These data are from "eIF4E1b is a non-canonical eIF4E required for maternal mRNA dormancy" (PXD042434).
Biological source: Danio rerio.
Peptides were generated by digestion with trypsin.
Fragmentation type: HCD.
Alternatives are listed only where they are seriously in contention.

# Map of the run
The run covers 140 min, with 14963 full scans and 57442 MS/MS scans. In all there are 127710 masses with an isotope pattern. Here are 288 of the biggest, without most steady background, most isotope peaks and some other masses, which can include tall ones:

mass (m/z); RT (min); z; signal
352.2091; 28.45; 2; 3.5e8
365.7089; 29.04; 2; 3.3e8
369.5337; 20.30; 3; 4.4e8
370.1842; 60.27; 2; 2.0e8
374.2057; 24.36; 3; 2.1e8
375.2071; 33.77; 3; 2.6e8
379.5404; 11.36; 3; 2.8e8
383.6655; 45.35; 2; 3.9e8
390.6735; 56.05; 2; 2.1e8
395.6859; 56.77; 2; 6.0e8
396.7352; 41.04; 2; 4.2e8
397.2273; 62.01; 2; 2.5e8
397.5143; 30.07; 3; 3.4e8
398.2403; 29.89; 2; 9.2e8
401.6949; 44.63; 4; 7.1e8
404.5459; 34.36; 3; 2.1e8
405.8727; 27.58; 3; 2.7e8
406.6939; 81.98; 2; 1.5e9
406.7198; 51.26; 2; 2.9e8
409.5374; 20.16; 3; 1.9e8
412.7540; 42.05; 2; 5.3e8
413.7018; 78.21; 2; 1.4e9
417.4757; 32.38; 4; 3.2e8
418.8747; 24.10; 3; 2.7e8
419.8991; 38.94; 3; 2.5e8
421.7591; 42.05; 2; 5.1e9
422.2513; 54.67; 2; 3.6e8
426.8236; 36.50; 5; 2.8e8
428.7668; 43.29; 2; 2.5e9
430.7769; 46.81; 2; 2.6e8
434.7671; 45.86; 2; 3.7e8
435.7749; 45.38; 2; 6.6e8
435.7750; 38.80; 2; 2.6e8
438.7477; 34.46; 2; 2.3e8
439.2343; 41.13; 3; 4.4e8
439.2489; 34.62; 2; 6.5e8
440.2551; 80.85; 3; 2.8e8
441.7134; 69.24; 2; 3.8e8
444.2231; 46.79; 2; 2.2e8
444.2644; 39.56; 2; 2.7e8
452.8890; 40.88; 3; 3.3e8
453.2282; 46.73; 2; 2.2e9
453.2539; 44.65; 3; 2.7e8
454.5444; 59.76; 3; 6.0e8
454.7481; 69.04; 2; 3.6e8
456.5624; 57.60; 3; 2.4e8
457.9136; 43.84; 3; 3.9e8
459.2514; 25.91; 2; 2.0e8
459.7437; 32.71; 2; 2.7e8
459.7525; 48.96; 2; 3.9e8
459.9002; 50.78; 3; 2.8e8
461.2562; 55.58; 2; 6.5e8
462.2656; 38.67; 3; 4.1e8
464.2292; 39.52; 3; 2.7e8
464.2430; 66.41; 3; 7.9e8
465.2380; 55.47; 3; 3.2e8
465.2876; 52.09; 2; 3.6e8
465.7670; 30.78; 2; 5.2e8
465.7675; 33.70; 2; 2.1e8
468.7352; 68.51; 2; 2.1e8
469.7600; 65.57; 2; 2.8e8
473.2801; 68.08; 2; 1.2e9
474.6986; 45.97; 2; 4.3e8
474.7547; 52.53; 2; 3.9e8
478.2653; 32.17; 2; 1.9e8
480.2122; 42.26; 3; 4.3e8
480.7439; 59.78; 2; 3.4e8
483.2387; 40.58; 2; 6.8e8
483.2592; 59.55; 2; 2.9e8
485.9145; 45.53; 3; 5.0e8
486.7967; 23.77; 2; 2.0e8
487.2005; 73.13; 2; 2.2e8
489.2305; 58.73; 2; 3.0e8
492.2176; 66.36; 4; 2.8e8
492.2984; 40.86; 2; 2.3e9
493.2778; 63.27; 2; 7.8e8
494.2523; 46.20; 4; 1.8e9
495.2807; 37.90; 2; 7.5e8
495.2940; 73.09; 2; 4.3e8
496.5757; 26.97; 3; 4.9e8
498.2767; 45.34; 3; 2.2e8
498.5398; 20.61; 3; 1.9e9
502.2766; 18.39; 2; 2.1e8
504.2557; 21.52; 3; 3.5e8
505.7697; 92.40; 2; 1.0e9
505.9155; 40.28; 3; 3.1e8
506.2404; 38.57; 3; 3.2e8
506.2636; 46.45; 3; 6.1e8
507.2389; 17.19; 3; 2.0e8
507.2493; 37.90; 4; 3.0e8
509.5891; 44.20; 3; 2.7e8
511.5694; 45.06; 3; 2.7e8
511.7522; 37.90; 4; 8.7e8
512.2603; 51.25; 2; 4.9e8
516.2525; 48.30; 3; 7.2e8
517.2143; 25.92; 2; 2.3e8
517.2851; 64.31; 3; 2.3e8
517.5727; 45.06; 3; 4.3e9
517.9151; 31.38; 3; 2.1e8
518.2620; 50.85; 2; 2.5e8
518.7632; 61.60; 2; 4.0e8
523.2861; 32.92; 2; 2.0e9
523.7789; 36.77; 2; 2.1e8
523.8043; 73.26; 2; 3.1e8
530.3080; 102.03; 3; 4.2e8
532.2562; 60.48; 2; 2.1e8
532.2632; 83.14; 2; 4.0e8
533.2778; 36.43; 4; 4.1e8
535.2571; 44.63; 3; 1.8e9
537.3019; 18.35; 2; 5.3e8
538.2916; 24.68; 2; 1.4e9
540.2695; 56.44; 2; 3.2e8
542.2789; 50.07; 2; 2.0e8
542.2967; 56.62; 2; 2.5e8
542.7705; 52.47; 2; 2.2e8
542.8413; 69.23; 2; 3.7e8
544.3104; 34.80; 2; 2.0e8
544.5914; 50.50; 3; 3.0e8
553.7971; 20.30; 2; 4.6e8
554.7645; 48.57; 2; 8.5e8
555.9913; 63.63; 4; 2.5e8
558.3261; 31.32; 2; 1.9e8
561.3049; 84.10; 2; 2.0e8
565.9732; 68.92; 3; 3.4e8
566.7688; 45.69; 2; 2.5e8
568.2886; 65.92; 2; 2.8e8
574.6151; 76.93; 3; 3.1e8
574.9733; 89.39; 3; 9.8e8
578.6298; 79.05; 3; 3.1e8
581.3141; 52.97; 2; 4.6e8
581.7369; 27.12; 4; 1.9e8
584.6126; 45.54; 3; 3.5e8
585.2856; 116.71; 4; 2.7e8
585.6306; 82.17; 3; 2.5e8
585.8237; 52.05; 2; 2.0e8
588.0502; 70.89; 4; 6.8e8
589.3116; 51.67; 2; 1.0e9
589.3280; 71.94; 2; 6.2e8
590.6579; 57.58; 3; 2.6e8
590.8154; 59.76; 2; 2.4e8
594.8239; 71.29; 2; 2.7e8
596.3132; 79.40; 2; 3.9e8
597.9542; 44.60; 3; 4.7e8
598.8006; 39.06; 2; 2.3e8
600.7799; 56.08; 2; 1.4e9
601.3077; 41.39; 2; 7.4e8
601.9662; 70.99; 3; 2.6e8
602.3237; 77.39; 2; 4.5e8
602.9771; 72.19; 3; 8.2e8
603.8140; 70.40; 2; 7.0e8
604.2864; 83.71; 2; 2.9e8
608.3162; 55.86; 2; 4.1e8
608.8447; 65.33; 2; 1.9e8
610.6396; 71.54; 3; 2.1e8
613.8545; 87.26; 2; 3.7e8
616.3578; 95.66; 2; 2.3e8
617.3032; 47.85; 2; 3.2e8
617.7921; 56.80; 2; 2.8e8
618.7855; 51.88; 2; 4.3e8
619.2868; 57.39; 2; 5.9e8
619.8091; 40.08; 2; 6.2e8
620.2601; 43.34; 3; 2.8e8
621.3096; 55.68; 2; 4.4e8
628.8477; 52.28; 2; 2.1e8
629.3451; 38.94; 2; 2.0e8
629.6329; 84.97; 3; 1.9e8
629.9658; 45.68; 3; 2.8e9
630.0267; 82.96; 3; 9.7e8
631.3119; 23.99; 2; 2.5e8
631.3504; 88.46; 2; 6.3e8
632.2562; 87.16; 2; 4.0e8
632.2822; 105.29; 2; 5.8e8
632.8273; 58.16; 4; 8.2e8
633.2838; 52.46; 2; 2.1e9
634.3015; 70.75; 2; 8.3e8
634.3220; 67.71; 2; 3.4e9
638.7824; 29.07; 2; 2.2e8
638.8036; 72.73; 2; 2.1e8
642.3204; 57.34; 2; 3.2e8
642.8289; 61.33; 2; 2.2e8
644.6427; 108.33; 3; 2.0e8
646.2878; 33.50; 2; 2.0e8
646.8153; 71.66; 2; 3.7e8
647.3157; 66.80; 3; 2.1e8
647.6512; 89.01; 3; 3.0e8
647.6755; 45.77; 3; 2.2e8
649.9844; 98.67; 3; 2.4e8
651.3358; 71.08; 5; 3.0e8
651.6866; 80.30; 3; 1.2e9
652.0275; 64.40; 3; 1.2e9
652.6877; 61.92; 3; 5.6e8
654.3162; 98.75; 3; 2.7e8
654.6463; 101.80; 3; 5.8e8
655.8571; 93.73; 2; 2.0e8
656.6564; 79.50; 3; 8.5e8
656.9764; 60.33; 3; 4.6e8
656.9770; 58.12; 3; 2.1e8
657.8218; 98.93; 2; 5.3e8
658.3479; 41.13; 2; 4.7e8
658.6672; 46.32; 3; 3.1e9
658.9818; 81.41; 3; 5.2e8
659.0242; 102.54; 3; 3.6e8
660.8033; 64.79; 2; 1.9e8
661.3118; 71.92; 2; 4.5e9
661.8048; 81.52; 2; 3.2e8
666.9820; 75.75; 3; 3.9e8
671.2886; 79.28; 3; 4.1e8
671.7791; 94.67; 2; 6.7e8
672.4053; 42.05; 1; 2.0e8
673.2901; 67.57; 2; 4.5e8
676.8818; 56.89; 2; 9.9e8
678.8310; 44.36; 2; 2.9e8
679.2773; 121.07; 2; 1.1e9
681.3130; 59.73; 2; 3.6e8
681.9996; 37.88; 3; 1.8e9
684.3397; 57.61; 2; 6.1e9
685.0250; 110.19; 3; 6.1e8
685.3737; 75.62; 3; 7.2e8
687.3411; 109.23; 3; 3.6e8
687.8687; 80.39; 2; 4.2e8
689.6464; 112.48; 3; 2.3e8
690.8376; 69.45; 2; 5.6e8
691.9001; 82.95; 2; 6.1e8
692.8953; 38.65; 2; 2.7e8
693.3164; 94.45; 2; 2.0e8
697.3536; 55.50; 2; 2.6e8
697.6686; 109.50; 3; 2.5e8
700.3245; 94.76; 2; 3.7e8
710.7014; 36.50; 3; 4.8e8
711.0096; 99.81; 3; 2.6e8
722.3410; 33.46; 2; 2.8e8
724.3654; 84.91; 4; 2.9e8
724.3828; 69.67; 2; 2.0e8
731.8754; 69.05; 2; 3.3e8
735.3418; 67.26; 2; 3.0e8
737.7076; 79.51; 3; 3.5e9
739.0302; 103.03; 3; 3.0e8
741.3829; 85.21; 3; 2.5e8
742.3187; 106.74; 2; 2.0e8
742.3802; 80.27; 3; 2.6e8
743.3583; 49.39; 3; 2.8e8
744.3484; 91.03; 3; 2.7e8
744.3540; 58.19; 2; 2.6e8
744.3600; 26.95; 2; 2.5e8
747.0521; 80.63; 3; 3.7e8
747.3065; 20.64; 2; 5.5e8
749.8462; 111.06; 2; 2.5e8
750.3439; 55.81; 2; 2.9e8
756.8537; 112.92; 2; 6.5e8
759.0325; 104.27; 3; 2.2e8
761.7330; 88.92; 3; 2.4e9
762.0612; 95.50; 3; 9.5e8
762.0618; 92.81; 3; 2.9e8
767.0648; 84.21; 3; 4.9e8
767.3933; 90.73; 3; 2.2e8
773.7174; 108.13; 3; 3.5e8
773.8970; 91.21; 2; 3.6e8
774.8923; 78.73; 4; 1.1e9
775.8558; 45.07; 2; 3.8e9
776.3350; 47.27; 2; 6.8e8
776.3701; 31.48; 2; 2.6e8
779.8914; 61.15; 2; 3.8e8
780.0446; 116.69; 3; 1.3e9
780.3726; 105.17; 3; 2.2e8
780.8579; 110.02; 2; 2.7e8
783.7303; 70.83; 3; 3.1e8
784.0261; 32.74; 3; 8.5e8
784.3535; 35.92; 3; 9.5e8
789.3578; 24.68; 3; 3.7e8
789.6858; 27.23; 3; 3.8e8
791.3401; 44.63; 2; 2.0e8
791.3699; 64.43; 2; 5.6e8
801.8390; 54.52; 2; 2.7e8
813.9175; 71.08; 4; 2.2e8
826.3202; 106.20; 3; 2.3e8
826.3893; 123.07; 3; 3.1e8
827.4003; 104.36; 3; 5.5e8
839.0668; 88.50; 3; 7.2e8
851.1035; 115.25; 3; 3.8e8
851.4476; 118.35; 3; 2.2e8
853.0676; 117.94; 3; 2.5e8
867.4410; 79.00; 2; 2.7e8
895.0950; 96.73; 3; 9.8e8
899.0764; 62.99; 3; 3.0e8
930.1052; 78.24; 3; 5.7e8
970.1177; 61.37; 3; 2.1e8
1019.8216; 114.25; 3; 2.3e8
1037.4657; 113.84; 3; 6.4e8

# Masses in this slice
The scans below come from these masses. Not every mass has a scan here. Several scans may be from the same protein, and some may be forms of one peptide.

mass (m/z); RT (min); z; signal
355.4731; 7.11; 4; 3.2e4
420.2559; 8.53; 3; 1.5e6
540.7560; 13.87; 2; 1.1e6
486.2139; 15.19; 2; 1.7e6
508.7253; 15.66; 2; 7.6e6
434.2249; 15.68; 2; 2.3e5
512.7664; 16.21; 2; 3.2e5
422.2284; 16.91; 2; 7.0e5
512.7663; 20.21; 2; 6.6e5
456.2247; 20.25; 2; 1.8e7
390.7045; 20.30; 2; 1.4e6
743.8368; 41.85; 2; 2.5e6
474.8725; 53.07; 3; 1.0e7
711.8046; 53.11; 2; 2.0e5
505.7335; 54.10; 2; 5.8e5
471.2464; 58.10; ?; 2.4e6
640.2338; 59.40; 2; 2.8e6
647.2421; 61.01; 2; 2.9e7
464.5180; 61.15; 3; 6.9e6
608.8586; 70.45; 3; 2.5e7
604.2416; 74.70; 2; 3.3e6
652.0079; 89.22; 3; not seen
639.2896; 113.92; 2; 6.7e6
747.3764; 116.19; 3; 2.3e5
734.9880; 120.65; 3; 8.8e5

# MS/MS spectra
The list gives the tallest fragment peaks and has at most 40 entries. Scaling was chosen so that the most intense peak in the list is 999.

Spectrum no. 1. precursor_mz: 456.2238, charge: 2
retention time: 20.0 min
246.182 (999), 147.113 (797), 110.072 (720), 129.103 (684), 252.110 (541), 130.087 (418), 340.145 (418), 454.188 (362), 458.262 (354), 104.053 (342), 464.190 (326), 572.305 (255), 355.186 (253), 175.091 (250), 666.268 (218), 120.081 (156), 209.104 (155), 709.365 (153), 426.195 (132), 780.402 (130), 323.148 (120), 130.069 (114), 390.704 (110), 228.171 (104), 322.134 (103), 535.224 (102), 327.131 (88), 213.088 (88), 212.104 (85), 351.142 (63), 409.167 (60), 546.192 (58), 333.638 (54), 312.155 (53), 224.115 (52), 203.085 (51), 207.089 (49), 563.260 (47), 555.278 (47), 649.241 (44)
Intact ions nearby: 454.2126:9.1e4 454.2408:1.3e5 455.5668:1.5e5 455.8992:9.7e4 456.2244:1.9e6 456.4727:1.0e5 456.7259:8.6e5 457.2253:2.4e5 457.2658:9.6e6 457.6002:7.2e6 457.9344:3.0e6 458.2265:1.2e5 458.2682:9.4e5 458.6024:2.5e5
Peptide matches:
- MAHNPDVK | 0.99
From: Ribosomal protein L4 (rpl4, Q7ZW95)
Peak assignments: 246.182 [y2]; 147.113 [y1]; 110.072 [H immonium]; 129.103 [y1-H2O]; 252.110 [HN internal]; 130.087 [y1-NH3]; 340.145 [b3]; 454.188 [b4]; 458.262 [y4]; 104.053 [M immonium]; 464.190 [HNPD internal]; 572.305 [y5]; 355.186 [y6(2+)]; 175.091 [a2]; 666.268 [b6]; 209.104 [AH internal]; 709.365 [y6]; 426.195 [a4]; 780.402 [y7]; 323.148 [AHN internal]; 390.704 [y7(2+)]; 228.171 [y2-H2O]; 322.134 [b3-H2O]; 327.131 [NPD internal]; 213.088 [PD internal]; 212.104 [NP internal]; 333.638 [b6(2+)]; 312.155 [PDV internal]; 224.115 [HN-CO internal]; 203.085 [b2]; 555.278 [y5-NH3]; 649.241 [b6-NH3]

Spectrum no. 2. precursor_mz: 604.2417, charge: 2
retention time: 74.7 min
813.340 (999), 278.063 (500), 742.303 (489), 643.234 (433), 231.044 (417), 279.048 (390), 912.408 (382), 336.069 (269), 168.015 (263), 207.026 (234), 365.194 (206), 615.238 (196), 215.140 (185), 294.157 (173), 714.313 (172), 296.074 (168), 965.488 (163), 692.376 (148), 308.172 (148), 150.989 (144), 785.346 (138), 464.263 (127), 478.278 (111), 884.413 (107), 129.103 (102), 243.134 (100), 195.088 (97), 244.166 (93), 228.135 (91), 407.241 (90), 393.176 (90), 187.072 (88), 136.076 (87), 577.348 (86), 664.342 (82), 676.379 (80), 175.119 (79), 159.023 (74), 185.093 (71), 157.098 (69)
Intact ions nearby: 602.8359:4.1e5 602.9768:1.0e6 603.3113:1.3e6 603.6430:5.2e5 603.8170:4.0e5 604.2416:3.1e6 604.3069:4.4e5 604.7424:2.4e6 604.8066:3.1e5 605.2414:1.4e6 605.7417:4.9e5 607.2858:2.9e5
Peptide matches:
- C[+45.9877]GEIGHVAVQC[+45.9877] | 0.90
From: CCHC-type zinc finger, nucleic acid binding protein a isoform X1 (cnbpa, F1Q6Z5)
Peak assignments: 813.340 [b8]; 278.063 [y2-H2O]; 742.303 [b7]; 643.234 [b6]; 279.048 [y2-NH3]; 912.408 [b9]; 336.069 [b3]; 168.015 [y1]; 207.026 [b2]; 365.194 [GHVA internal]; 615.238 [a6]; 215.140 [EI-CO internal]; 294.157 [GHV internal]; 714.313 [a7]; 296.074 [y2]; 308.172 [IGH internal]; 785.346 [a8]; 884.413 [a9]; 243.134 [EI internal]; 195.088 [GH internal]; 228.135 [VQ internal]; 407.241 [IGHV internal]; 187.072 [GE internal]

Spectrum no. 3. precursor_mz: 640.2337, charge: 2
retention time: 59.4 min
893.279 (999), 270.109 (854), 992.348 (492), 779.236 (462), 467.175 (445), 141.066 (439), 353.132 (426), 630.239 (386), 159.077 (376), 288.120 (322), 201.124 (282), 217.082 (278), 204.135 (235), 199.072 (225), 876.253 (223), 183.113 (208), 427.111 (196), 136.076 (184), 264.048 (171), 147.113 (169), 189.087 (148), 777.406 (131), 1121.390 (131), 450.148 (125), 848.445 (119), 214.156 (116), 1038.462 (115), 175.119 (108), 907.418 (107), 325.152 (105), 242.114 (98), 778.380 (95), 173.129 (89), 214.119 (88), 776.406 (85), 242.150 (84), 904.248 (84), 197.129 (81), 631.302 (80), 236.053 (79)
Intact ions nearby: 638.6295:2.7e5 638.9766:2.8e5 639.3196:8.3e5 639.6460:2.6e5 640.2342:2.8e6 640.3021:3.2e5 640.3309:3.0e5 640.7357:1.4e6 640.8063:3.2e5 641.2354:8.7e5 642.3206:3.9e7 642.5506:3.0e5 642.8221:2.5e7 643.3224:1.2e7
Peptide matches:
- ASEVNC[+45.9877]YNC[+45.9877]GK | 0.90
From: a variant or close relative of CCHC-type zinc finger, nucleic acid binding protein a isoform X1 (cnbpa, F1Q6Z5)
Peak assignments: 893.279 [y7]; 270.109 [b3-H2O]; 992.348 [y8]; 779.236 [y6]; 467.175 [y4]; 141.066 [b2-H2O]; 353.132 [y3]; 630.239 [y5]; 159.077 [b2]; 288.120 [b3]; 217.082 [SE internal]; 204.135 [y2]; 199.072 [SE-H2O internal]; 876.253 [y7-NH3]; 427.111 [NC[+45.9877]Y internal]; 136.076 [Y immonium]; 264.048 [NC[+45.9877] internal]; 147.113 [y1]; 189.087 [SE-CO internal]; 1121.390 [y9]; 450.148 [y4-NH3]; 214.119 [VN internal]; 236.053 [NC[+45.9877]-CO internal]

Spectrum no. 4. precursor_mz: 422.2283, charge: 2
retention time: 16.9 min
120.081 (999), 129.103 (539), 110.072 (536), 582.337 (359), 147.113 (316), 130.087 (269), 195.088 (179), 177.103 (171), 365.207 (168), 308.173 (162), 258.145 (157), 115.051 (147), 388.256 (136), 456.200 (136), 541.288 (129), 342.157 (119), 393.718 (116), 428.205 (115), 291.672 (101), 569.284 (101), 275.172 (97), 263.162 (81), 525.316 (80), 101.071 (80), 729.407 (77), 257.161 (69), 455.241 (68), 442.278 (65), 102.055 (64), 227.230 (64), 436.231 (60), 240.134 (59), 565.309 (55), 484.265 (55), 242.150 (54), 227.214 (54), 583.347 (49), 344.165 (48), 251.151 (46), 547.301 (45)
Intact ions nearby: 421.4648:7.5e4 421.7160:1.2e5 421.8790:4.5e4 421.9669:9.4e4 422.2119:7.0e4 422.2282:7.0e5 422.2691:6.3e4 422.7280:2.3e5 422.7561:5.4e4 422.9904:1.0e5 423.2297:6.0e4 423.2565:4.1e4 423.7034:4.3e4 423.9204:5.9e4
Peptide matches:
- GGFGHIQK | 0.99
From: CCHC-type zinc finger, nucleic acid binding protein a isoform X1 (cnbpa, F1Q6Z5)
Peak assignments: 120.081 [F immonium]; 129.103 [y1-H2O]; 110.072 [H immonium]; 582.337 [y5]; 147.113 [y1]; 130.087 [y1-NH3]; 195.088 [GH internal]; 365.207 [y6(2+)]; 308.173 [GHI internal]; 258.145 [y2-NH3]; 115.051 [b2]; 388.256 [y3]; 456.200 [b5]; 541.288 [a6]; 342.157 [FGH internal]; 393.718 [y7(2+)]; 428.205 [a5]; 291.672 [y5(2+)]; 569.284 [b6]; 275.172 [y2]; 263.162 [y4(2+)]; 525.316 [y4]; 101.071 [Q immonium]; 729.407 [y6]; 257.161 [y2-H2O]; 455.241 [FGHI internal]; 436.231 [GHIQ internal]; 565.309 [y5-NH3]; 242.150 [IQ internal]; 251.151 [HI internal]

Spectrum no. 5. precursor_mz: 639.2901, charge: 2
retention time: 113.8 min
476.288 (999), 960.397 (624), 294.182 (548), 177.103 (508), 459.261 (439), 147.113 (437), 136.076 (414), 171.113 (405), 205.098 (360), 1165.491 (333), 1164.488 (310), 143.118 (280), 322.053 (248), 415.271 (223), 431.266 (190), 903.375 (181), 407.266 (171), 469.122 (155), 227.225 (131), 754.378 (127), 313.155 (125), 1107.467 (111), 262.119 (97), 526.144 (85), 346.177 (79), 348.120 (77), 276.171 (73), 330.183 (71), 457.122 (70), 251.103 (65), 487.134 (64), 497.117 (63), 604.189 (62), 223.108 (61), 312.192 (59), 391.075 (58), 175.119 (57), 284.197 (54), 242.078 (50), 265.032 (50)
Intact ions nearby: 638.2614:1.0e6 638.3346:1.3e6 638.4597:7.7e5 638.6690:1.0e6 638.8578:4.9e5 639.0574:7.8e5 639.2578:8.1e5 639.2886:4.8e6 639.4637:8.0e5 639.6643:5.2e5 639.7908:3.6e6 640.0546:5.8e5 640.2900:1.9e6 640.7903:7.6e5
Peptide matches: unidentified

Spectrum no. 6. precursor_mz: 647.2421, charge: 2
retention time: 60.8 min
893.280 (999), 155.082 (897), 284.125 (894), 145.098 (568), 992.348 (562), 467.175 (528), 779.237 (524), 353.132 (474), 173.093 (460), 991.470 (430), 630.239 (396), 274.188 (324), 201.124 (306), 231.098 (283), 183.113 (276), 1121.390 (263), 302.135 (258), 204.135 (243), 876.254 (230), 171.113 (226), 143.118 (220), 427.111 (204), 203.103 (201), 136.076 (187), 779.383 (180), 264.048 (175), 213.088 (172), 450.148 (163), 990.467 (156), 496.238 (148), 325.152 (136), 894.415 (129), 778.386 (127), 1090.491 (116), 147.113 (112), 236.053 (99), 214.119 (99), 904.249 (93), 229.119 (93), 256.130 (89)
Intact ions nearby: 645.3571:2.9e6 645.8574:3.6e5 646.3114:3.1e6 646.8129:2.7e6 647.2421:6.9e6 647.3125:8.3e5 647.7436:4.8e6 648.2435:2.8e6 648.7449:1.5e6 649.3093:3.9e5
Peptide matches:
- ATEVNC[+45.9877]YNC[+45.9877]GK | 0.90
From: CCHC-type zinc finger, nucleic acid binding protein a isoform X1 (cnbpa, F1Q6Z5)
Peak assignments: 893.280 [y7]; 155.082 [b2-H2O]; 284.125 [b3-H2O]; 145.098 [a2]; 992.348 [y8]; 467.175 [y4]; 779.237 [y6]; 353.132 [y3]; 173.093 [b2]; 630.239 [y5]; 201.124 [EV-CO internal]; 231.098 [TE internal]; 1121.390 [y9]; 302.135 [b3]; 204.135 [y2]; 876.254 [y7-NH3]; 427.111 [NC[+45.9877]Y internal]; 203.103 [TE-CO internal]; 136.076 [Y immonium]; 264.048 [NC[+45.9877] internal]; 213.088 [TE-H2O internal]; 450.148 [y4-NH3]; 147.113 [y1]; 236.053 [NC[+45.9877]-CO internal]; 214.119 [VN internal]; 229.119 [EV internal]

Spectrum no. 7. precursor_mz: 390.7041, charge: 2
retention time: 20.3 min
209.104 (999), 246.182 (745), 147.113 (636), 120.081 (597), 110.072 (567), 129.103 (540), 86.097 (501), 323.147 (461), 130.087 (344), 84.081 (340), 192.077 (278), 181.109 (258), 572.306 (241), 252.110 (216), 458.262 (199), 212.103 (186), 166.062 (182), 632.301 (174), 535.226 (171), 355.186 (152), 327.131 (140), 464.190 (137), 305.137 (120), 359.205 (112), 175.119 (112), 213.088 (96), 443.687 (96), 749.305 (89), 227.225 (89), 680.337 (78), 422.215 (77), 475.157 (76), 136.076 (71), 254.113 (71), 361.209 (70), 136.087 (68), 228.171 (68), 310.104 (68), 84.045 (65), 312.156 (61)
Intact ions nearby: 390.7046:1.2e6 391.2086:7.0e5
Against scan 1, the neutral mass is about 131.04 Da lighter. The peaks in common include scan 1's y1, y2, y4, y5 and y6(2+). Shifted by that mass: that scan's b3 to 209.104 (b2 here), b4 to 323.147 (b3 here), b6 to 535.226 (b5 here).
Peptide matches:
- AHNPDVK | 0.99
From: Ribosomal protein L4 (rpl4, Q7ZW95)
Peak assignments: 209.104 [b2]; 246.182 [y2]; 147.113 [y1]; 110.072 [H immonium]; 129.103 [y1-H2O]; 323.147 [b3]; 130.087 [y1-NH3]; 84.081 [K-NH3 immonium]; 181.109 [a2]; 572.306 [y5]; 252.110 [HN internal]; 458.262 [y4]; 212.103 [NP internal]; 535.226 [b5]; 355.186 [y6(2+)]; 327.131 [NPD internal]; 464.190 [HNPD internal]; 305.137 [b3-H2O]; 213.088 [PD internal]; 361.209 [y3]; 228.171 [y2-H2O]; 312.156 [PDV internal]

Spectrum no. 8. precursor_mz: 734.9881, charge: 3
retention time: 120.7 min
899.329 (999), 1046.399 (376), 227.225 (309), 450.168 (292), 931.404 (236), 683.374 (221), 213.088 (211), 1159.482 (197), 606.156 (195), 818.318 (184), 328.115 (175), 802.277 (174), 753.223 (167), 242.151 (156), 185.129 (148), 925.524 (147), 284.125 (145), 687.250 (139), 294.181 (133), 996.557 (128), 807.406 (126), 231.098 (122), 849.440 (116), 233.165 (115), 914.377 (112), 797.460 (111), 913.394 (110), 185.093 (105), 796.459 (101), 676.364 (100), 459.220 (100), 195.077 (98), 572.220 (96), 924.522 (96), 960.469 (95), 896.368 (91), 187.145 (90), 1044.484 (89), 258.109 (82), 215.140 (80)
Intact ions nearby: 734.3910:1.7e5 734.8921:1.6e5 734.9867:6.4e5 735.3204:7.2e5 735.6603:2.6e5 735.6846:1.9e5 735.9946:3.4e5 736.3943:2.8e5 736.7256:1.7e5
Peptide matches:
- TSGNVEDDLIIFPDDC[+45.9877]EFK | 0.90
From: Proteasomal ubiquitin receptor ADRM1 (adrm1b, Q6NZ09)
Peak assignments: 899.329 [y7]; 1046.399 [y8]; 450.168 [y7(2+)]; 931.404 [b9]; 213.088 [PD internal]; 1159.482 [y9]; 606.156 [PDDC[+45.9877]E internal]; 818.318 [b8]; 328.115 [PDD internal]; 802.277 [y6]; 753.223 [PDDC[+45.9877]EF internal]; 687.250 [y5]; 294.181 [y2]; 914.377 [b9-NH3]; 913.394 [b9-H2O]; 185.093 [PD-CO internal]; 459.220 [b5]; 572.220 [y4]; 1044.484 [b10]

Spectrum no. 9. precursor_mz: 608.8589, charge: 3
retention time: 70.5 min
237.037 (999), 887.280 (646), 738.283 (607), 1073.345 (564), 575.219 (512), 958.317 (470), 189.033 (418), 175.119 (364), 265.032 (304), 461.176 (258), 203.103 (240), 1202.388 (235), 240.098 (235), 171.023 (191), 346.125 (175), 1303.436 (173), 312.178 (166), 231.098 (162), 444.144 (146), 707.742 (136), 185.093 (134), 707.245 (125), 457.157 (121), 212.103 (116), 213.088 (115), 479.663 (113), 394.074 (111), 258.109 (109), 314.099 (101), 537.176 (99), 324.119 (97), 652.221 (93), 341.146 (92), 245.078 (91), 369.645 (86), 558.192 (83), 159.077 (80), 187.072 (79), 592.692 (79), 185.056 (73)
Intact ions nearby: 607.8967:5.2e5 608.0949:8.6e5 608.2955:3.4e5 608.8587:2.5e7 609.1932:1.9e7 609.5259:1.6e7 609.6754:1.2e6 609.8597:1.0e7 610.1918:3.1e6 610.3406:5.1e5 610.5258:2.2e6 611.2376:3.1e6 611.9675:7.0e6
Peptide matches:
- DC[+45.9877]EQTEDAC[+45.9877]YNC[+45.9877]HR | 0.90
From: CCHC-type zinc finger, nucleic acid binding protein a isoform X1 (cnbpa, F1Q6Z5)
Peak assignments: 237.037 [a2]; 887.280 [y6]; 738.283 [y5]; 1073.345 [y8]; 575.219 [y4]; 958.317 [y7]; 175.119 [y1]; 265.032 [b2]; 461.176 [y3]; 203.103 [TE-CO internal]; 1202.388 [y9]; 240.098 [EQ-H2O internal]; 346.125 [TED internal]; 1303.436 [y10]; 312.178 [y2]; 231.098 [TE internal]; 444.144 [y6(2+)]; 707.742 [y11-NH3(2+)]; 707.245 [y11-H2O(2+)]; 213.088 [TE-H2O internal]; 479.663 [y7(2+)]; 394.074 [b3]; 258.109 [EQ internal]; 537.176 [y8(2+)]; 652.221 [y10(2+)]; 245.078 [ED internal]; 369.645 [y5(2+)]; 558.192 [y4-NH3]; 159.077 [DA-CO internal]; 187.072 [DA internal]; 592.692 [y9-H2O(2+)]

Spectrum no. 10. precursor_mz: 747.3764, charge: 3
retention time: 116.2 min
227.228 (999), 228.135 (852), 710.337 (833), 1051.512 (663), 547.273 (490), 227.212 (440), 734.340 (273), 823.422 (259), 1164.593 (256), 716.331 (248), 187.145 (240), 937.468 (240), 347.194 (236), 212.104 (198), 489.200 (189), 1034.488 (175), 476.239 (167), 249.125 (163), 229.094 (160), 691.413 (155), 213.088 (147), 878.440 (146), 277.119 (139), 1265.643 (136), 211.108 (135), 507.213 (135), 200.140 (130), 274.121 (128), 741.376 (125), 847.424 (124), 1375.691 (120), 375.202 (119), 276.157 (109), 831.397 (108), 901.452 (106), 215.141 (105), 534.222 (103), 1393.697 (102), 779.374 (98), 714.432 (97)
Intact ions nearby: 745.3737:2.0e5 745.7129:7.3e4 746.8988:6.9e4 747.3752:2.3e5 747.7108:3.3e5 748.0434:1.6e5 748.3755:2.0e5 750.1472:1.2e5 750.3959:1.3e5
Peptide matches:
- VQFEETIQTLNNLYAEAEK | 0.99
From: Golgin subfamily A member 7 (golga7, A8E5H4)
Peak assignments: 228.135 [b2]; 710.337 [y6]; 1051.512 [y9]; 547.273 [y5]; 734.340 [b6]; 823.422 [y7]; 1164.593 [y10]; 716.331 [b6-H2O]; 187.145 [TI-CO internal]; 937.468 [y8]; 347.194 [y3]; 1034.488 [y9-NH3]; 476.239 [y4]; 249.125 [FE-CO internal]; 229.094 [NN internal]; 277.119 [FE internal]; 1265.643 [y11]; 211.108 [b2-NH3]; 507.213 [FEET internal]; 200.140 [a2]; 741.376 [precursor-H2O(3+)]; 847.424 [b7]; 1375.691 [y12-H2O]; 375.202 [b3]; 276.157 [y2]; 215.141 [TI internal]; 534.222 [QFEE internal]; 1393.697 [y12]

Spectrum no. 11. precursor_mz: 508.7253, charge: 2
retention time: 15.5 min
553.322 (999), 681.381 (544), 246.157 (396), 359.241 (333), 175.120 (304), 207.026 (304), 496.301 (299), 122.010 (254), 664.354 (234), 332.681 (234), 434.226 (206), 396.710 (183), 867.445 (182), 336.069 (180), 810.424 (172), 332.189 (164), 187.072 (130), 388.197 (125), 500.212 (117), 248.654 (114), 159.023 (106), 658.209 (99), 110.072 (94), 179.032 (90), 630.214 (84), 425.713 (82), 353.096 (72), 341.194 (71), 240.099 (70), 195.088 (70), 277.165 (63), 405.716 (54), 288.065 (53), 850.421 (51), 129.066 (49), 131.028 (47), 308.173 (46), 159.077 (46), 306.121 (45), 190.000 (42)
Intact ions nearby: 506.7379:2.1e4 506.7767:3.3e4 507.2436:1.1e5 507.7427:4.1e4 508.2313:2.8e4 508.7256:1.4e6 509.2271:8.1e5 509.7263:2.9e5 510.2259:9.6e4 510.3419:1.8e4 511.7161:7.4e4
Peptide matches:
- C[+45.9877]GEQGHIAR | 0.90
From: CCHC-type zinc finger, nucleic acid binding protein a isoform X1 (cnbpa, F1Q6Z5)
Peak assignments: 553.322 [y5]; 681.381 [y6]; 246.157 [y2]; 359.241 [y3]; 175.120 [y1]; 207.026 [b2]; 496.301 [y4]; 122.010 [a1]; 664.354 [y6-NH3]; 332.681 [y6-NH3(2+)]; 434.226 [y8(2+)]; 396.710 [y7-H2O(2+)]; 867.445 [y8]; 336.069 [b3]; 810.424 [y7]; 187.072 [GE internal]; 500.212 [precursor-NH3(2+)]; 248.654 [y4(2+)]; 658.209 [b6]; 110.072 [H immonium]; 179.032 [a2]; 630.214 [a6]; 425.713 [y8-NH3(2+)]; 341.194 [y6(2+)]; 195.088 [GH internal]; 277.165 [y5(2+)]; 405.716 [y7(2+)]; 850.421 [y8-NH3]; 308.173 [GHI internal]; 159.077 [GE-CO internal]

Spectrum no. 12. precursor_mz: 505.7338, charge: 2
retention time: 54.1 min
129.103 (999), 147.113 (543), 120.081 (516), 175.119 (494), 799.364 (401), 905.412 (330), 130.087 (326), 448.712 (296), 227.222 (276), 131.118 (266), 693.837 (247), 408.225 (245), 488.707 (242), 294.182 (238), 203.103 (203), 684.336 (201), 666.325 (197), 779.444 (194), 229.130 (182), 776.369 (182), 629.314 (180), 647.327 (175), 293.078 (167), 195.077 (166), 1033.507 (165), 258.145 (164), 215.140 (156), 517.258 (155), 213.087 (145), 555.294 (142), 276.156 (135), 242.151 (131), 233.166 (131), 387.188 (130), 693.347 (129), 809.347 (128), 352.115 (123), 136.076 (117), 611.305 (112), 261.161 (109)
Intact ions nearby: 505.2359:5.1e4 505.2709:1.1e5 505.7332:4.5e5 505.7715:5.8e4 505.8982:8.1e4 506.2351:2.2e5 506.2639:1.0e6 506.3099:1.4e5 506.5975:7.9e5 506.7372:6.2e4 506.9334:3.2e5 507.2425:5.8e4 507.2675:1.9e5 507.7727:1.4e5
Peptide matches:
- NPDEFNFK | 0.99
From: U3 small nucleolar RNA-associated protein 11 (utp11, Q7ZUG8)
Peak assignments: 129.103 [y1-H2O]; 147.113 [y1]; 120.081 [F immonium]; 799.364 [y6]; 130.087 [y1-NH3]; 448.712 [y7(2+)]; 408.225 [y3]; 294.182 [y2]; 684.336 [y5]; 666.325 [y5-H2O]; 195.077 [b2-NH3]; 555.294 [y4]
Probably mixed in: LQELKEELEEEK (3+, m/z 506.26): 242.151 [b2]; 276.156 [y2]; 647.327 [y5]; 776.369 [y6]; 905.412 [y7]; 1033.507 [y8]

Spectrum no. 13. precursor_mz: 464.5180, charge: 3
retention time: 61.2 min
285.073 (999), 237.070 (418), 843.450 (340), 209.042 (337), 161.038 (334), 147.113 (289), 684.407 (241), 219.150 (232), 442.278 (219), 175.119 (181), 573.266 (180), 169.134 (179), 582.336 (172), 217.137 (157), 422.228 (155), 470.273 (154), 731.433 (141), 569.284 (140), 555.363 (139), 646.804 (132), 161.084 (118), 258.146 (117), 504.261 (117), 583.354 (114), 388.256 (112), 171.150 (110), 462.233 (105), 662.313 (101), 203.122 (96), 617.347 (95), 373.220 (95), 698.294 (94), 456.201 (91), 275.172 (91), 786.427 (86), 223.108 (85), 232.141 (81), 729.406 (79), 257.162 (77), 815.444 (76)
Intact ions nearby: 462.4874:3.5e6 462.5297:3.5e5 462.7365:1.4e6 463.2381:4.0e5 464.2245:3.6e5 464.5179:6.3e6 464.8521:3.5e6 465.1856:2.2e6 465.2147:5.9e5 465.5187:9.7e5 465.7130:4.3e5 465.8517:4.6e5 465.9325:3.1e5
Against scan 4, this peptide measures about 548.09 Da heavier. The peaks in common include scan 4's y1, y2, y3, y5 and y6.
Peptide matches:
- C[+45.9877]YSC[+45.9877]GGFGHIQK | 0.90
From: CCHC-type zinc finger, nucleic acid binding protein a isoform X1 (cnbpa, F1Q6Z5)
Peak assignments: 285.073 [a2]; 843.450 [y8]; 147.113 [y1]; 582.336 [y5]; 422.228 [y8(2+)]; 258.146 [y2-NH3]; 388.256 [y3]; 275.172 [y2]; 786.427 [y7]; 729.406 [y6]; 257.162 [y2-H2O]

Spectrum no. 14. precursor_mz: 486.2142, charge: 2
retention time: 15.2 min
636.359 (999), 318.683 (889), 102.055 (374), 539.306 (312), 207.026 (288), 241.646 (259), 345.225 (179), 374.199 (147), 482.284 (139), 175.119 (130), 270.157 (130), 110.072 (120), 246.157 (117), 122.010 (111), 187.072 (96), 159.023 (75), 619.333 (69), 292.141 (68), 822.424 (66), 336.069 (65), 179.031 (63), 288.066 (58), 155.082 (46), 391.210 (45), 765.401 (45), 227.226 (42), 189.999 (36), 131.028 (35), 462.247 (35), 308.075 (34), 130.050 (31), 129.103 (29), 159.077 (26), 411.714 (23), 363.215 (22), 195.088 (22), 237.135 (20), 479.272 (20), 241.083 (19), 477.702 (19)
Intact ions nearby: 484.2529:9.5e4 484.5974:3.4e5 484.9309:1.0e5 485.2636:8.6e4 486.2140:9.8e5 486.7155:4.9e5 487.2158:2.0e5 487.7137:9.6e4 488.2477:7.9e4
Peptide matches:
- C[+45.9877]GEPGHVAR | 0.90
From: a variant or close relative of CCHC-type zinc finger, nucleic acid binding protein a isoform X1 (cnbpa, F1Q6Z5)
Peak assignments: 636.359 [y6]; 318.683 [y6(2+)]; 102.055 [E immonium]; 539.306 [y5]; 207.026 [b2]; 241.646 [y4(2+)]; 345.225 [y3]; 374.199 [y7-H2O(2+)]; 482.284 [y4]; 175.119 [y1]; 270.157 [y5(2+)]; 110.072 [H immonium]; 246.157 [y2]; 122.010 [a1]; 187.072 [GE internal]; 619.333 [y6-NH3]; 292.141 [PGH internal]; 822.424 [y8]; 336.069 [b3]; 179.031 [a2]; 155.082 [PG internal]; 391.210 [PGHV internal]; 765.401 [y7]; 462.247 [PGHVA internal]; 308.075 [a3]; 159.077 [GE-CO internal]; 411.714 [y8(2+)]; 195.088 [GH internal]; 237.135 [HV internal]; 477.702 [precursor-NH3(2+)]

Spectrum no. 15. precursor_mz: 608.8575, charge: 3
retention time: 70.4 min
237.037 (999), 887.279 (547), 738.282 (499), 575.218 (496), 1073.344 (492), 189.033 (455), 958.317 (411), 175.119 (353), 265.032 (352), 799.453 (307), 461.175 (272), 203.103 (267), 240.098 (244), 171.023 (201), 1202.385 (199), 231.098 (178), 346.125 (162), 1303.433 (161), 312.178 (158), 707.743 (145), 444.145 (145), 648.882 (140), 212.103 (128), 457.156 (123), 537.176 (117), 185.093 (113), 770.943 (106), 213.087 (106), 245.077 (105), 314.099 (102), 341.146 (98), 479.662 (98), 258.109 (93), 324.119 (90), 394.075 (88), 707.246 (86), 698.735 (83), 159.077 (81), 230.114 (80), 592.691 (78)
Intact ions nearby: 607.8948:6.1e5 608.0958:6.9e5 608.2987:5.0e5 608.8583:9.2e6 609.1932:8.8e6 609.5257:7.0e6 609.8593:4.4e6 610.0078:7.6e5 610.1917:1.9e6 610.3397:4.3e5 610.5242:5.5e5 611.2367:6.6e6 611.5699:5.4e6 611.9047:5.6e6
The same precursor as scan 9 and at about the same time. Shared peaks include that scan's y6, y6(2+), y7, y7(2+), y8, y8(2+), y9 and y10.
Peptide matches:
- DC[+45.9877]EQTEDAC[+45.9877]YNC[+45.9877]HR | 0.90
From: CCHC-type zinc finger, nucleic acid binding protein a isoform X1 (cnbpa, F1Q6Z5)
Peak assignments: 237.037 [a2]; 887.279 [y6]; 738.282 [y5]; 575.218 [y4]; 1073.344 [y8]; 958.317 [y7]; 175.119 [y1]; 265.032 [b2]; 461.175 [y3]; 203.103 [TE-CO internal]; 240.098 [EQ-H2O internal]; 1202.385 [y9]; 231.098 [TE internal]; 346.125 [TED internal]; 1303.433 [y10]; 312.178 [y2]; 707.743 [y11-NH3(2+)]; 444.145 [y6(2+)]; 212.103 [QT-H2O internal]; 537.176 [y8(2+)]; 213.087 [TE-H2O internal]; 245.077 [ED internal]; 479.662 [y7(2+)]; 258.109 [EQ internal]; 394.075 [b3]; 707.246 [y11-H2O(2+)]; 230.114 [QT internal]; 592.691 [y9-H2O(2+)]

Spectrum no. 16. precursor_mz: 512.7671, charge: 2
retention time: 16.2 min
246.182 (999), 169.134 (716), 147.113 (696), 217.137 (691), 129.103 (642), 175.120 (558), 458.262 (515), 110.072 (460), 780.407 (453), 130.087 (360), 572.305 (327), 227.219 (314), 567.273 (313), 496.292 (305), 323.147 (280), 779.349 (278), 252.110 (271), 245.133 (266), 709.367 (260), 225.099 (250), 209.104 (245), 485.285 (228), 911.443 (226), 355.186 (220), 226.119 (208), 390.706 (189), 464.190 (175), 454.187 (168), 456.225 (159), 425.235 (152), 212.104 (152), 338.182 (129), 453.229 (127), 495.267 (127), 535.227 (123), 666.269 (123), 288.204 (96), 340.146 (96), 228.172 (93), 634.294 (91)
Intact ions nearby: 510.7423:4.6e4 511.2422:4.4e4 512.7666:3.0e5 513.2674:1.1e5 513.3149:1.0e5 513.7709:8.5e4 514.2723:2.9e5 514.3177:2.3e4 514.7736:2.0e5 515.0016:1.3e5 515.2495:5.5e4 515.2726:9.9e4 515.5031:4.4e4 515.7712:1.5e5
Relative to scan 1, this peptide measures about 113.09 Da heavier. The peaks in common include scan 1's y1, y2, y4, y5, y6, y6(2+), y7 and y7(2+). Shifted by that mass: scan 1's b3 to 453.229 (b4 here), b4 to 567.273 (b5 here), b6 to 779.349 (b7 here).
Peptide matches:
- IMAHNPDVK | 0.99
From: Ribosomal protein L4 (rpl4, Q7ZW95)
Peak assignments: 246.182 [y2]; 147.113 [y1]; 217.137 [a2]; 129.103 [y1-H2O]; 458.262 [y4]; 110.072 [H immonium]; 780.407 [y7]; 130.087 [y1-NH3]; 572.305 [y5]; 567.273 [b5]; 323.147 [AHN internal]; 779.349 [b7]; 252.110 [HN internal]; 245.133 [b2]; 709.367 [y6]; 209.104 [AH internal]; 911.443 [y8]; 355.186 [y6(2+)]; 390.706 [y7(2+)]; 464.190 [HNPD internal]; 454.187 [MAHN internal]; 456.225 [y8(2+)]; 425.235 [a4]; 212.104 [NP internal]; 453.229 [b4]; 340.146 [MAH internal]; 228.172 [y2-H2O]

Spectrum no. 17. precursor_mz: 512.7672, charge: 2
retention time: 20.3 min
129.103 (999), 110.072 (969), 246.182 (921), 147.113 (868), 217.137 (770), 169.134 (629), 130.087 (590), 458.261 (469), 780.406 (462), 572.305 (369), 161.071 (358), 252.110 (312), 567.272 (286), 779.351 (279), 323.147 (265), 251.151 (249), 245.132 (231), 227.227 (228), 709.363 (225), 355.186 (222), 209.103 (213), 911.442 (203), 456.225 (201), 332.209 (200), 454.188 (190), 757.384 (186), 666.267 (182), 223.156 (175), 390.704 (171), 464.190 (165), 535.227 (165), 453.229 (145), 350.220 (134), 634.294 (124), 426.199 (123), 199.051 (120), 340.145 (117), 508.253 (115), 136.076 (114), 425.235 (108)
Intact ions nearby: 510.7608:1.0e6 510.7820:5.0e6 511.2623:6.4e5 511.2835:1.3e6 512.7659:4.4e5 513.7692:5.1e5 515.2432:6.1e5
Same precursor as scan 16, but 4 min later. Recurring here: scan 16's y4, y5, y6, y6(2+), y7, y7(2+), y8 and y8(2+).
Peptide matches:
- IMAHNPDVK | 0.99
From: Ribosomal protein L4 (rpl4, Q7ZW95)
Peak assignments: 129.103 [y1-H2O]; 110.072 [H immonium]; 246.182 [y2]; 147.113 [y1]; 217.137 [a2]; 130.087 [y1-NH3]; 458.261 [y4]; 780.406 [y7]; 572.305 [y5]; 252.110 [HN internal]; 567.272 [b5]; 779.351 [b7]; 323.147 [AHN internal]; 245.132 [b2]; 709.363 [y6]; 355.186 [y6(2+)]; 209.103 [AH internal]; 911.442 [y8]; 456.225 [y8(2+)]; 454.188 [MAHN internal]; 390.704 [y7(2+)]; 464.190 [HNPD internal]; 453.229 [b4]; 426.199 [NPDV internal]; 340.145 [MAH internal]; 425.235 [a4]

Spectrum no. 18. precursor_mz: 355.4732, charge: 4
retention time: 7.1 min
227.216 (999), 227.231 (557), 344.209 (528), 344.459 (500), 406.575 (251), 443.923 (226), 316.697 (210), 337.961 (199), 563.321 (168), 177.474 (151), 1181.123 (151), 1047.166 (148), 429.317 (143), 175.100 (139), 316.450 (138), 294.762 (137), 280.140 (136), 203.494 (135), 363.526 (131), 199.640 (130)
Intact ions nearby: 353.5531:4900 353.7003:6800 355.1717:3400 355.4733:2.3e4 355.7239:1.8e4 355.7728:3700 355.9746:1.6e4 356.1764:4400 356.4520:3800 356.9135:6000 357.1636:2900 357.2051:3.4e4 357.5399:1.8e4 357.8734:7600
Peptide matches: unidentified

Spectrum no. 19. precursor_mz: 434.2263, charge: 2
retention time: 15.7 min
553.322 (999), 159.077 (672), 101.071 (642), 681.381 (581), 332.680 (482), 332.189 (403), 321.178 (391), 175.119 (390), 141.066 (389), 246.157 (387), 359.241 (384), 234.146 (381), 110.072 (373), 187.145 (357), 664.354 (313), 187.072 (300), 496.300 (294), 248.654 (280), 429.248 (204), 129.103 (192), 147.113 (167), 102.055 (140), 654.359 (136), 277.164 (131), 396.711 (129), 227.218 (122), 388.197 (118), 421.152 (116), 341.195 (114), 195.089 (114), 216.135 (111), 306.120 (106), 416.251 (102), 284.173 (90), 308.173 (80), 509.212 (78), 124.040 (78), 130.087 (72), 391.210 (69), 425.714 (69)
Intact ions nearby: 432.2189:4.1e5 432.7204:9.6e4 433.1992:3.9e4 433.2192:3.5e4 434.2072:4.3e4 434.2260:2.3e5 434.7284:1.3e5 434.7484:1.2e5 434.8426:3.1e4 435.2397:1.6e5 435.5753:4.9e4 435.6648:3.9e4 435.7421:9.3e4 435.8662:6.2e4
Relative to scan 11, the neutral mass is about 149.00 Da lighter. The two peak together, so the shorter may have broken off the longer in the ion source. The peaks in common include that scan's y2, y3, y4, y4(2+), y5, y5(2+), y6 and y6(2+). Shifted by that mass: scan 11's b3 to 187.072 (b2 here), b6 to 509.212 (b5 here).
Peptide matches:
- GEQGHIAR | 0.99
From: CCHC-type zinc finger, nucleic acid binding protein a isoform X1 (cnbpa, F1Q6Z5)
Peak assignments: 553.322 [y5]; 159.077 [a2]; 101.071 [Q immonium]; 681.381 [y6]; 332.680 [y6-NH3(2+)]; 175.119 [y1]; 246.157 [y2]; 359.241 [y3]; 110.072 [H immonium]; 664.354 [y6-NH3]; 187.072 [b2]; 496.300 [y4]; 248.654 [y4(2+)]; 102.055 [E immonium]; 277.164 [y5(2+)]; 396.711 [y7-H2O(2+)]; 341.195 [y6(2+)]; 195.089 [GH internal]; 308.173 [GHI internal]; 509.212 [b5]; 425.714 [precursor-NH3(2+)]

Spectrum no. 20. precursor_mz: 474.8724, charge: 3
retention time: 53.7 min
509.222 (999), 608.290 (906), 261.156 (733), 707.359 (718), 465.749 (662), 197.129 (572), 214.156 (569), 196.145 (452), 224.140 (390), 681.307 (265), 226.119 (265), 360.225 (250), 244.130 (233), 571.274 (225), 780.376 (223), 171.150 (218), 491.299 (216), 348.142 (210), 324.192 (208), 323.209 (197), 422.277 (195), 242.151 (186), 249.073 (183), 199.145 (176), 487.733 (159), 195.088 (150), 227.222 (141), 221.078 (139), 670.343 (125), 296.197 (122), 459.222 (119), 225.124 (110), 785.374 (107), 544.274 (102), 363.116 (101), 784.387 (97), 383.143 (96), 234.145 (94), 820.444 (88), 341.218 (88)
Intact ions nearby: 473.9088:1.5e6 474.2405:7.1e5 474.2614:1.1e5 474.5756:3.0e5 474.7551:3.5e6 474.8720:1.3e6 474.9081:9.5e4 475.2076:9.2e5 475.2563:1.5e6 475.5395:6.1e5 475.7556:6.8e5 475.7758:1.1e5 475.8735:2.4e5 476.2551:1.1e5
Peptide matches:
- C[+45.9877]GEIGHVAVQC[+45.9877]SK | 0.90
From: CCHC-type zinc finger, nucleic acid binding protein a isoform X1 (cnbpa, F1Q6Z5)
Peak assignments: 681.307 [y6]; 780.376 [y7]; 487.733 [y9(2+)]; 459.222 [y8(2+)]; 544.274 [y10(2+)]; 383.143 [y3]; 234.145 [y2]

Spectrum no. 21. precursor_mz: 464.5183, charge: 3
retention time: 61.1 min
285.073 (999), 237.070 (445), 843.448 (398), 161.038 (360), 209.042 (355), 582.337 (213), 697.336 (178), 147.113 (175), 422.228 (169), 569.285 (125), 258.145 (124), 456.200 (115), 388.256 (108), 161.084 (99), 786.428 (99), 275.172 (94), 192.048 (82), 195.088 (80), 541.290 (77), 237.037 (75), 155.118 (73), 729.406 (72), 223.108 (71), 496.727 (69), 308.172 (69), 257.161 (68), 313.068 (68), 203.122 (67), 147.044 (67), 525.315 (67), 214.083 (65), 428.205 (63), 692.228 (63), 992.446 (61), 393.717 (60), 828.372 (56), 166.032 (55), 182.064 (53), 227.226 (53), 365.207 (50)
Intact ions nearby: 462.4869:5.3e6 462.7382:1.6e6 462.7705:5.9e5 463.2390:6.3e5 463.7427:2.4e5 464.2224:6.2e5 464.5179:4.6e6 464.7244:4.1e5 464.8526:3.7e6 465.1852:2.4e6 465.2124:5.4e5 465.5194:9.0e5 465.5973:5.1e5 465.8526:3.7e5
Same precursor as scan 13 and at about the same time. Recurring here: that scan's y1, y2, y3, y5, y6, y7, y8 and y8(2+).
Peptide matches:
- C[+45.9877]YSC[+45.9877]GGFGHIQK | 0.90
From: CCHC-type zinc finger, nucleic acid binding protein a isoform X1 (cnbpa, F1Q6Z5)
Peak assignments: 285.073 [a2]; 843.448 [y8]; 209.042 [SC[+45.9877]-CO internal]; 582.337 [y5]; 147.113 [y1]; 422.228 [y8(2+)]; 258.145 [y2-NH3]; 388.256 [y3]; 786.428 [y7]; 275.172 [y2]; 195.088 [GH internal]; 237.037 [SC[+45.9877] internal]; 729.406 [y6]; 496.727 [y9(2+)]; 308.172 [GHI internal]; 257.161 [y2-H2O]; 313.068 [b2]; 525.315 [y4]; 992.446 [y9]; 393.717 [y7(2+)]; 365.207 [y6(2+)]

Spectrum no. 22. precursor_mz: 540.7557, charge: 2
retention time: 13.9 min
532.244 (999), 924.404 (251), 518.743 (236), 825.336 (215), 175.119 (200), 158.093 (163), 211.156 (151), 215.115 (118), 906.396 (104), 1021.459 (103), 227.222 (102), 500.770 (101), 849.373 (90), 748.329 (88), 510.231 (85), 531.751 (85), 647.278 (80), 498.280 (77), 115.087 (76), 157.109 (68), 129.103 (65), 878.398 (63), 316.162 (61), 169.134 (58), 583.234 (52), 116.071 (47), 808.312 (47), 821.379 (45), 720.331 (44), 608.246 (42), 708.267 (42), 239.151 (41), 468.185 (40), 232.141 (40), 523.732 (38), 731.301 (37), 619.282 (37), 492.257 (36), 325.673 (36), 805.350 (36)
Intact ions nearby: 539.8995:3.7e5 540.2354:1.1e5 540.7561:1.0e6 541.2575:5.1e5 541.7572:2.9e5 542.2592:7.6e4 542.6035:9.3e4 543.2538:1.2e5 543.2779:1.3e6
Peptide matches:
- RVNQC[+45.9877]TTGR | 0.90
From: Proteasomal ubiquitin receptor ADRM1 (adrm1b, Q6NZ09)
Peak assignments: 532.244 [precursor-NH3(2+)]; 924.404 [y8]; 825.336 [y7]; 175.119 [y1]; 158.093 [y1-NH3]; 215.115 [y2-NH3]; 906.396 [b8]; 849.373 [b7]; 748.329 [b6]; 531.751 [precursor-H2O(2+)]; 647.278 [b5]; 498.280 [b4]; 157.109 [y1-H2O]; 878.398 [a8]; 316.162 [y3-NH3]; 583.234 [y5]; 808.312 [y7-NH3]; 821.379 [a7]; 720.331 [a6]; 239.151 [b2-NH3]; 232.141 [y2]; 731.301 [b6-NH3]; 619.282 [a5]

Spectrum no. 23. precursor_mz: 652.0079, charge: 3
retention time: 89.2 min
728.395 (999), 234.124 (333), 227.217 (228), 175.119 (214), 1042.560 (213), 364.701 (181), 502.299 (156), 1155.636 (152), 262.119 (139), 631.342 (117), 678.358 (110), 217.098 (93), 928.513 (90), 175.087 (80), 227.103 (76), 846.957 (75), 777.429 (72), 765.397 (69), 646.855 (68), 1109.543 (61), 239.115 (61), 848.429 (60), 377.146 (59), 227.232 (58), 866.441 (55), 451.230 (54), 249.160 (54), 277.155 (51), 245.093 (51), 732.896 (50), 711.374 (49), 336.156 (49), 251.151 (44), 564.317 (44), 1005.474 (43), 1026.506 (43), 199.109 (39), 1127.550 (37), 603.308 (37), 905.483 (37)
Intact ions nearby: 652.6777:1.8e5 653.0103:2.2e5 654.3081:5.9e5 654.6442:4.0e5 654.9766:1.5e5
Peptide matches:
- NFDLATHLNTVPELVDR | 0.99
From: U3 small nucleolar RNA-associated protein 11 (utp11, Q7ZUG8)
Peak assignments: 728.395 [y6]; 234.124 [a2]; 175.119 [y1]; 1042.560 [y9]; 364.701 [y6(2+)]; 502.299 [y4]; 1155.636 [y10]; 262.119 [b2]; 631.342 [y5]; 928.513 [y8]; 227.103 [PE internal]; 846.957 [y15(2+)]; 646.855 [y11(2+)]; 1109.543 [b10-H2O]; 239.115 [TH internal]; 377.146 [b3]; 245.093 [b2-NH3]; 732.896 [y13(2+)]; 711.374 [y6-NH3]; 251.151 [HL internal]; 1026.506 [b9]; 199.109 [PE-CO internal]; 1127.550 [b10]

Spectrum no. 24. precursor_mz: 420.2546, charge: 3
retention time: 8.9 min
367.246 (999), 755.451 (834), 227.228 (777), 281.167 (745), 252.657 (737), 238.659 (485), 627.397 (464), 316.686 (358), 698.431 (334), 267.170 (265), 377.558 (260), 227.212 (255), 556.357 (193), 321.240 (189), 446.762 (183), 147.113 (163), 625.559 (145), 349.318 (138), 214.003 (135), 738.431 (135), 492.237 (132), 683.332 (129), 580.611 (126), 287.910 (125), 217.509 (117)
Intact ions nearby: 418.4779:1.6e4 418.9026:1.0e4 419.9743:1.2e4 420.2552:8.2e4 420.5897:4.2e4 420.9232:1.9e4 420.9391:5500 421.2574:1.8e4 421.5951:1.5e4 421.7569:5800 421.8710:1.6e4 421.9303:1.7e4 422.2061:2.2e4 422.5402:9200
Peptide matches:
- RPIHGAAGRPVK | 0.99
From: Thymopoietin b (tmpob, Q503J3)
Peak assignments: 367.246 [b3]; 755.451 [y8]; 281.167 [b5(2+)]; 252.657 [b4(2+)]; 627.397 [y6]; 316.686 [b6(2+)]; 698.431 [y7]; 556.357 [y5]; 446.762 [y9(2+)]; 147.113 [y1]; 738.431 [y8-NH3]

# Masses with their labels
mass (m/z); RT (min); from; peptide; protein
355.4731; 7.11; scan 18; unknown; -
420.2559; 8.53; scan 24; RPIHGAAGRPVK; tmpob
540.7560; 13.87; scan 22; RVNQC[+45.9877]TTGR; adrm1b
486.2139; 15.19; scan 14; C[+45.9877]GEPGHVAR; a variant or close relative of cnbpa
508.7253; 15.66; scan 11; C[+45.9877]GEQGHIAR; cnbpa
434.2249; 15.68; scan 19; GEQGHIAR; cnbpa
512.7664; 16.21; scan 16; IMAHNPDVK; rpl4
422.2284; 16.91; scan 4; GGFGHIQK; cnbpa
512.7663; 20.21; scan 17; IMAHNPDVK; rpl4
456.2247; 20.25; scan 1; MAHNPDVK; rpl4
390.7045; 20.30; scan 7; AHNPDVK; rpl4
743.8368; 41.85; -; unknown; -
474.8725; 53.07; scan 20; C[+45.9877]GEIGHVAVQC[+45.9877]SK; cnbpa
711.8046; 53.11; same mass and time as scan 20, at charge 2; C[+45.9877]GEIGHVAVQC[+45.9877]SK; cnbpa
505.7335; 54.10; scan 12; NPDEFNFK; utp11
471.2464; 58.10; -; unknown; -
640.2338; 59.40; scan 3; ASEVNC[+45.9877]YNC[+45.9877]GK; a variant or close relative of cnbpa
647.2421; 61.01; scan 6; ATEVNC[+45.9877]YNC[+45.9877]GK; cnbpa
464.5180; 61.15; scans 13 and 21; C[+45.9877]YSC[+45.9877]GGFGHIQK; cnbpa
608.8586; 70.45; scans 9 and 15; DC[+45.9877]EQTEDAC[+45.9877]YNC[+45.9877]HR; cnbpa
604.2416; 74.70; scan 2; C[+45.9877]GEIGHVAVQC[+45.9877]; cnbpa
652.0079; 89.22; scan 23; NFDLATHLNTVPELVDR; utp11
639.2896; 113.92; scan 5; unknown; -
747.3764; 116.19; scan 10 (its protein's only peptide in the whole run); VQFEETIQTLNNLYAEAEK; golga7 (rests on one peptide)
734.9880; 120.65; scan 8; TSGNVEDDLIIFPDDC[+45.9877]EFK; adrm1b

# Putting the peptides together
- Scans 1, 7, 16 and 17: 3 peptides of Ribosomal protein L4 (rpl4, Q7ZW95). These scans cover residues 340-348 of its 375 residues.
- Scans 2, 3, 4, 6, 9, 11, 13, 14, 15, 19, 20 and 21: 10 peptides of CCHC-type zinc finger, nucleic acid binding protein a isoform X1 (cnbpa, F1Q6Z5) or of its close relatives.
- Scans 8 and 22: 2 peptides of Proteasomal ubiquitin receptor ADRM1 (adrm1b, Q6NZ09). These scans cover residues 64-91 of its 410 residues.
- Scans 12 and 23: 2 peptides of U3 small nucleolar RNA-associated protein 11 (utp11, Q7ZUG8). These scans cover residues 61-68 and 145-161 of its 250 residues.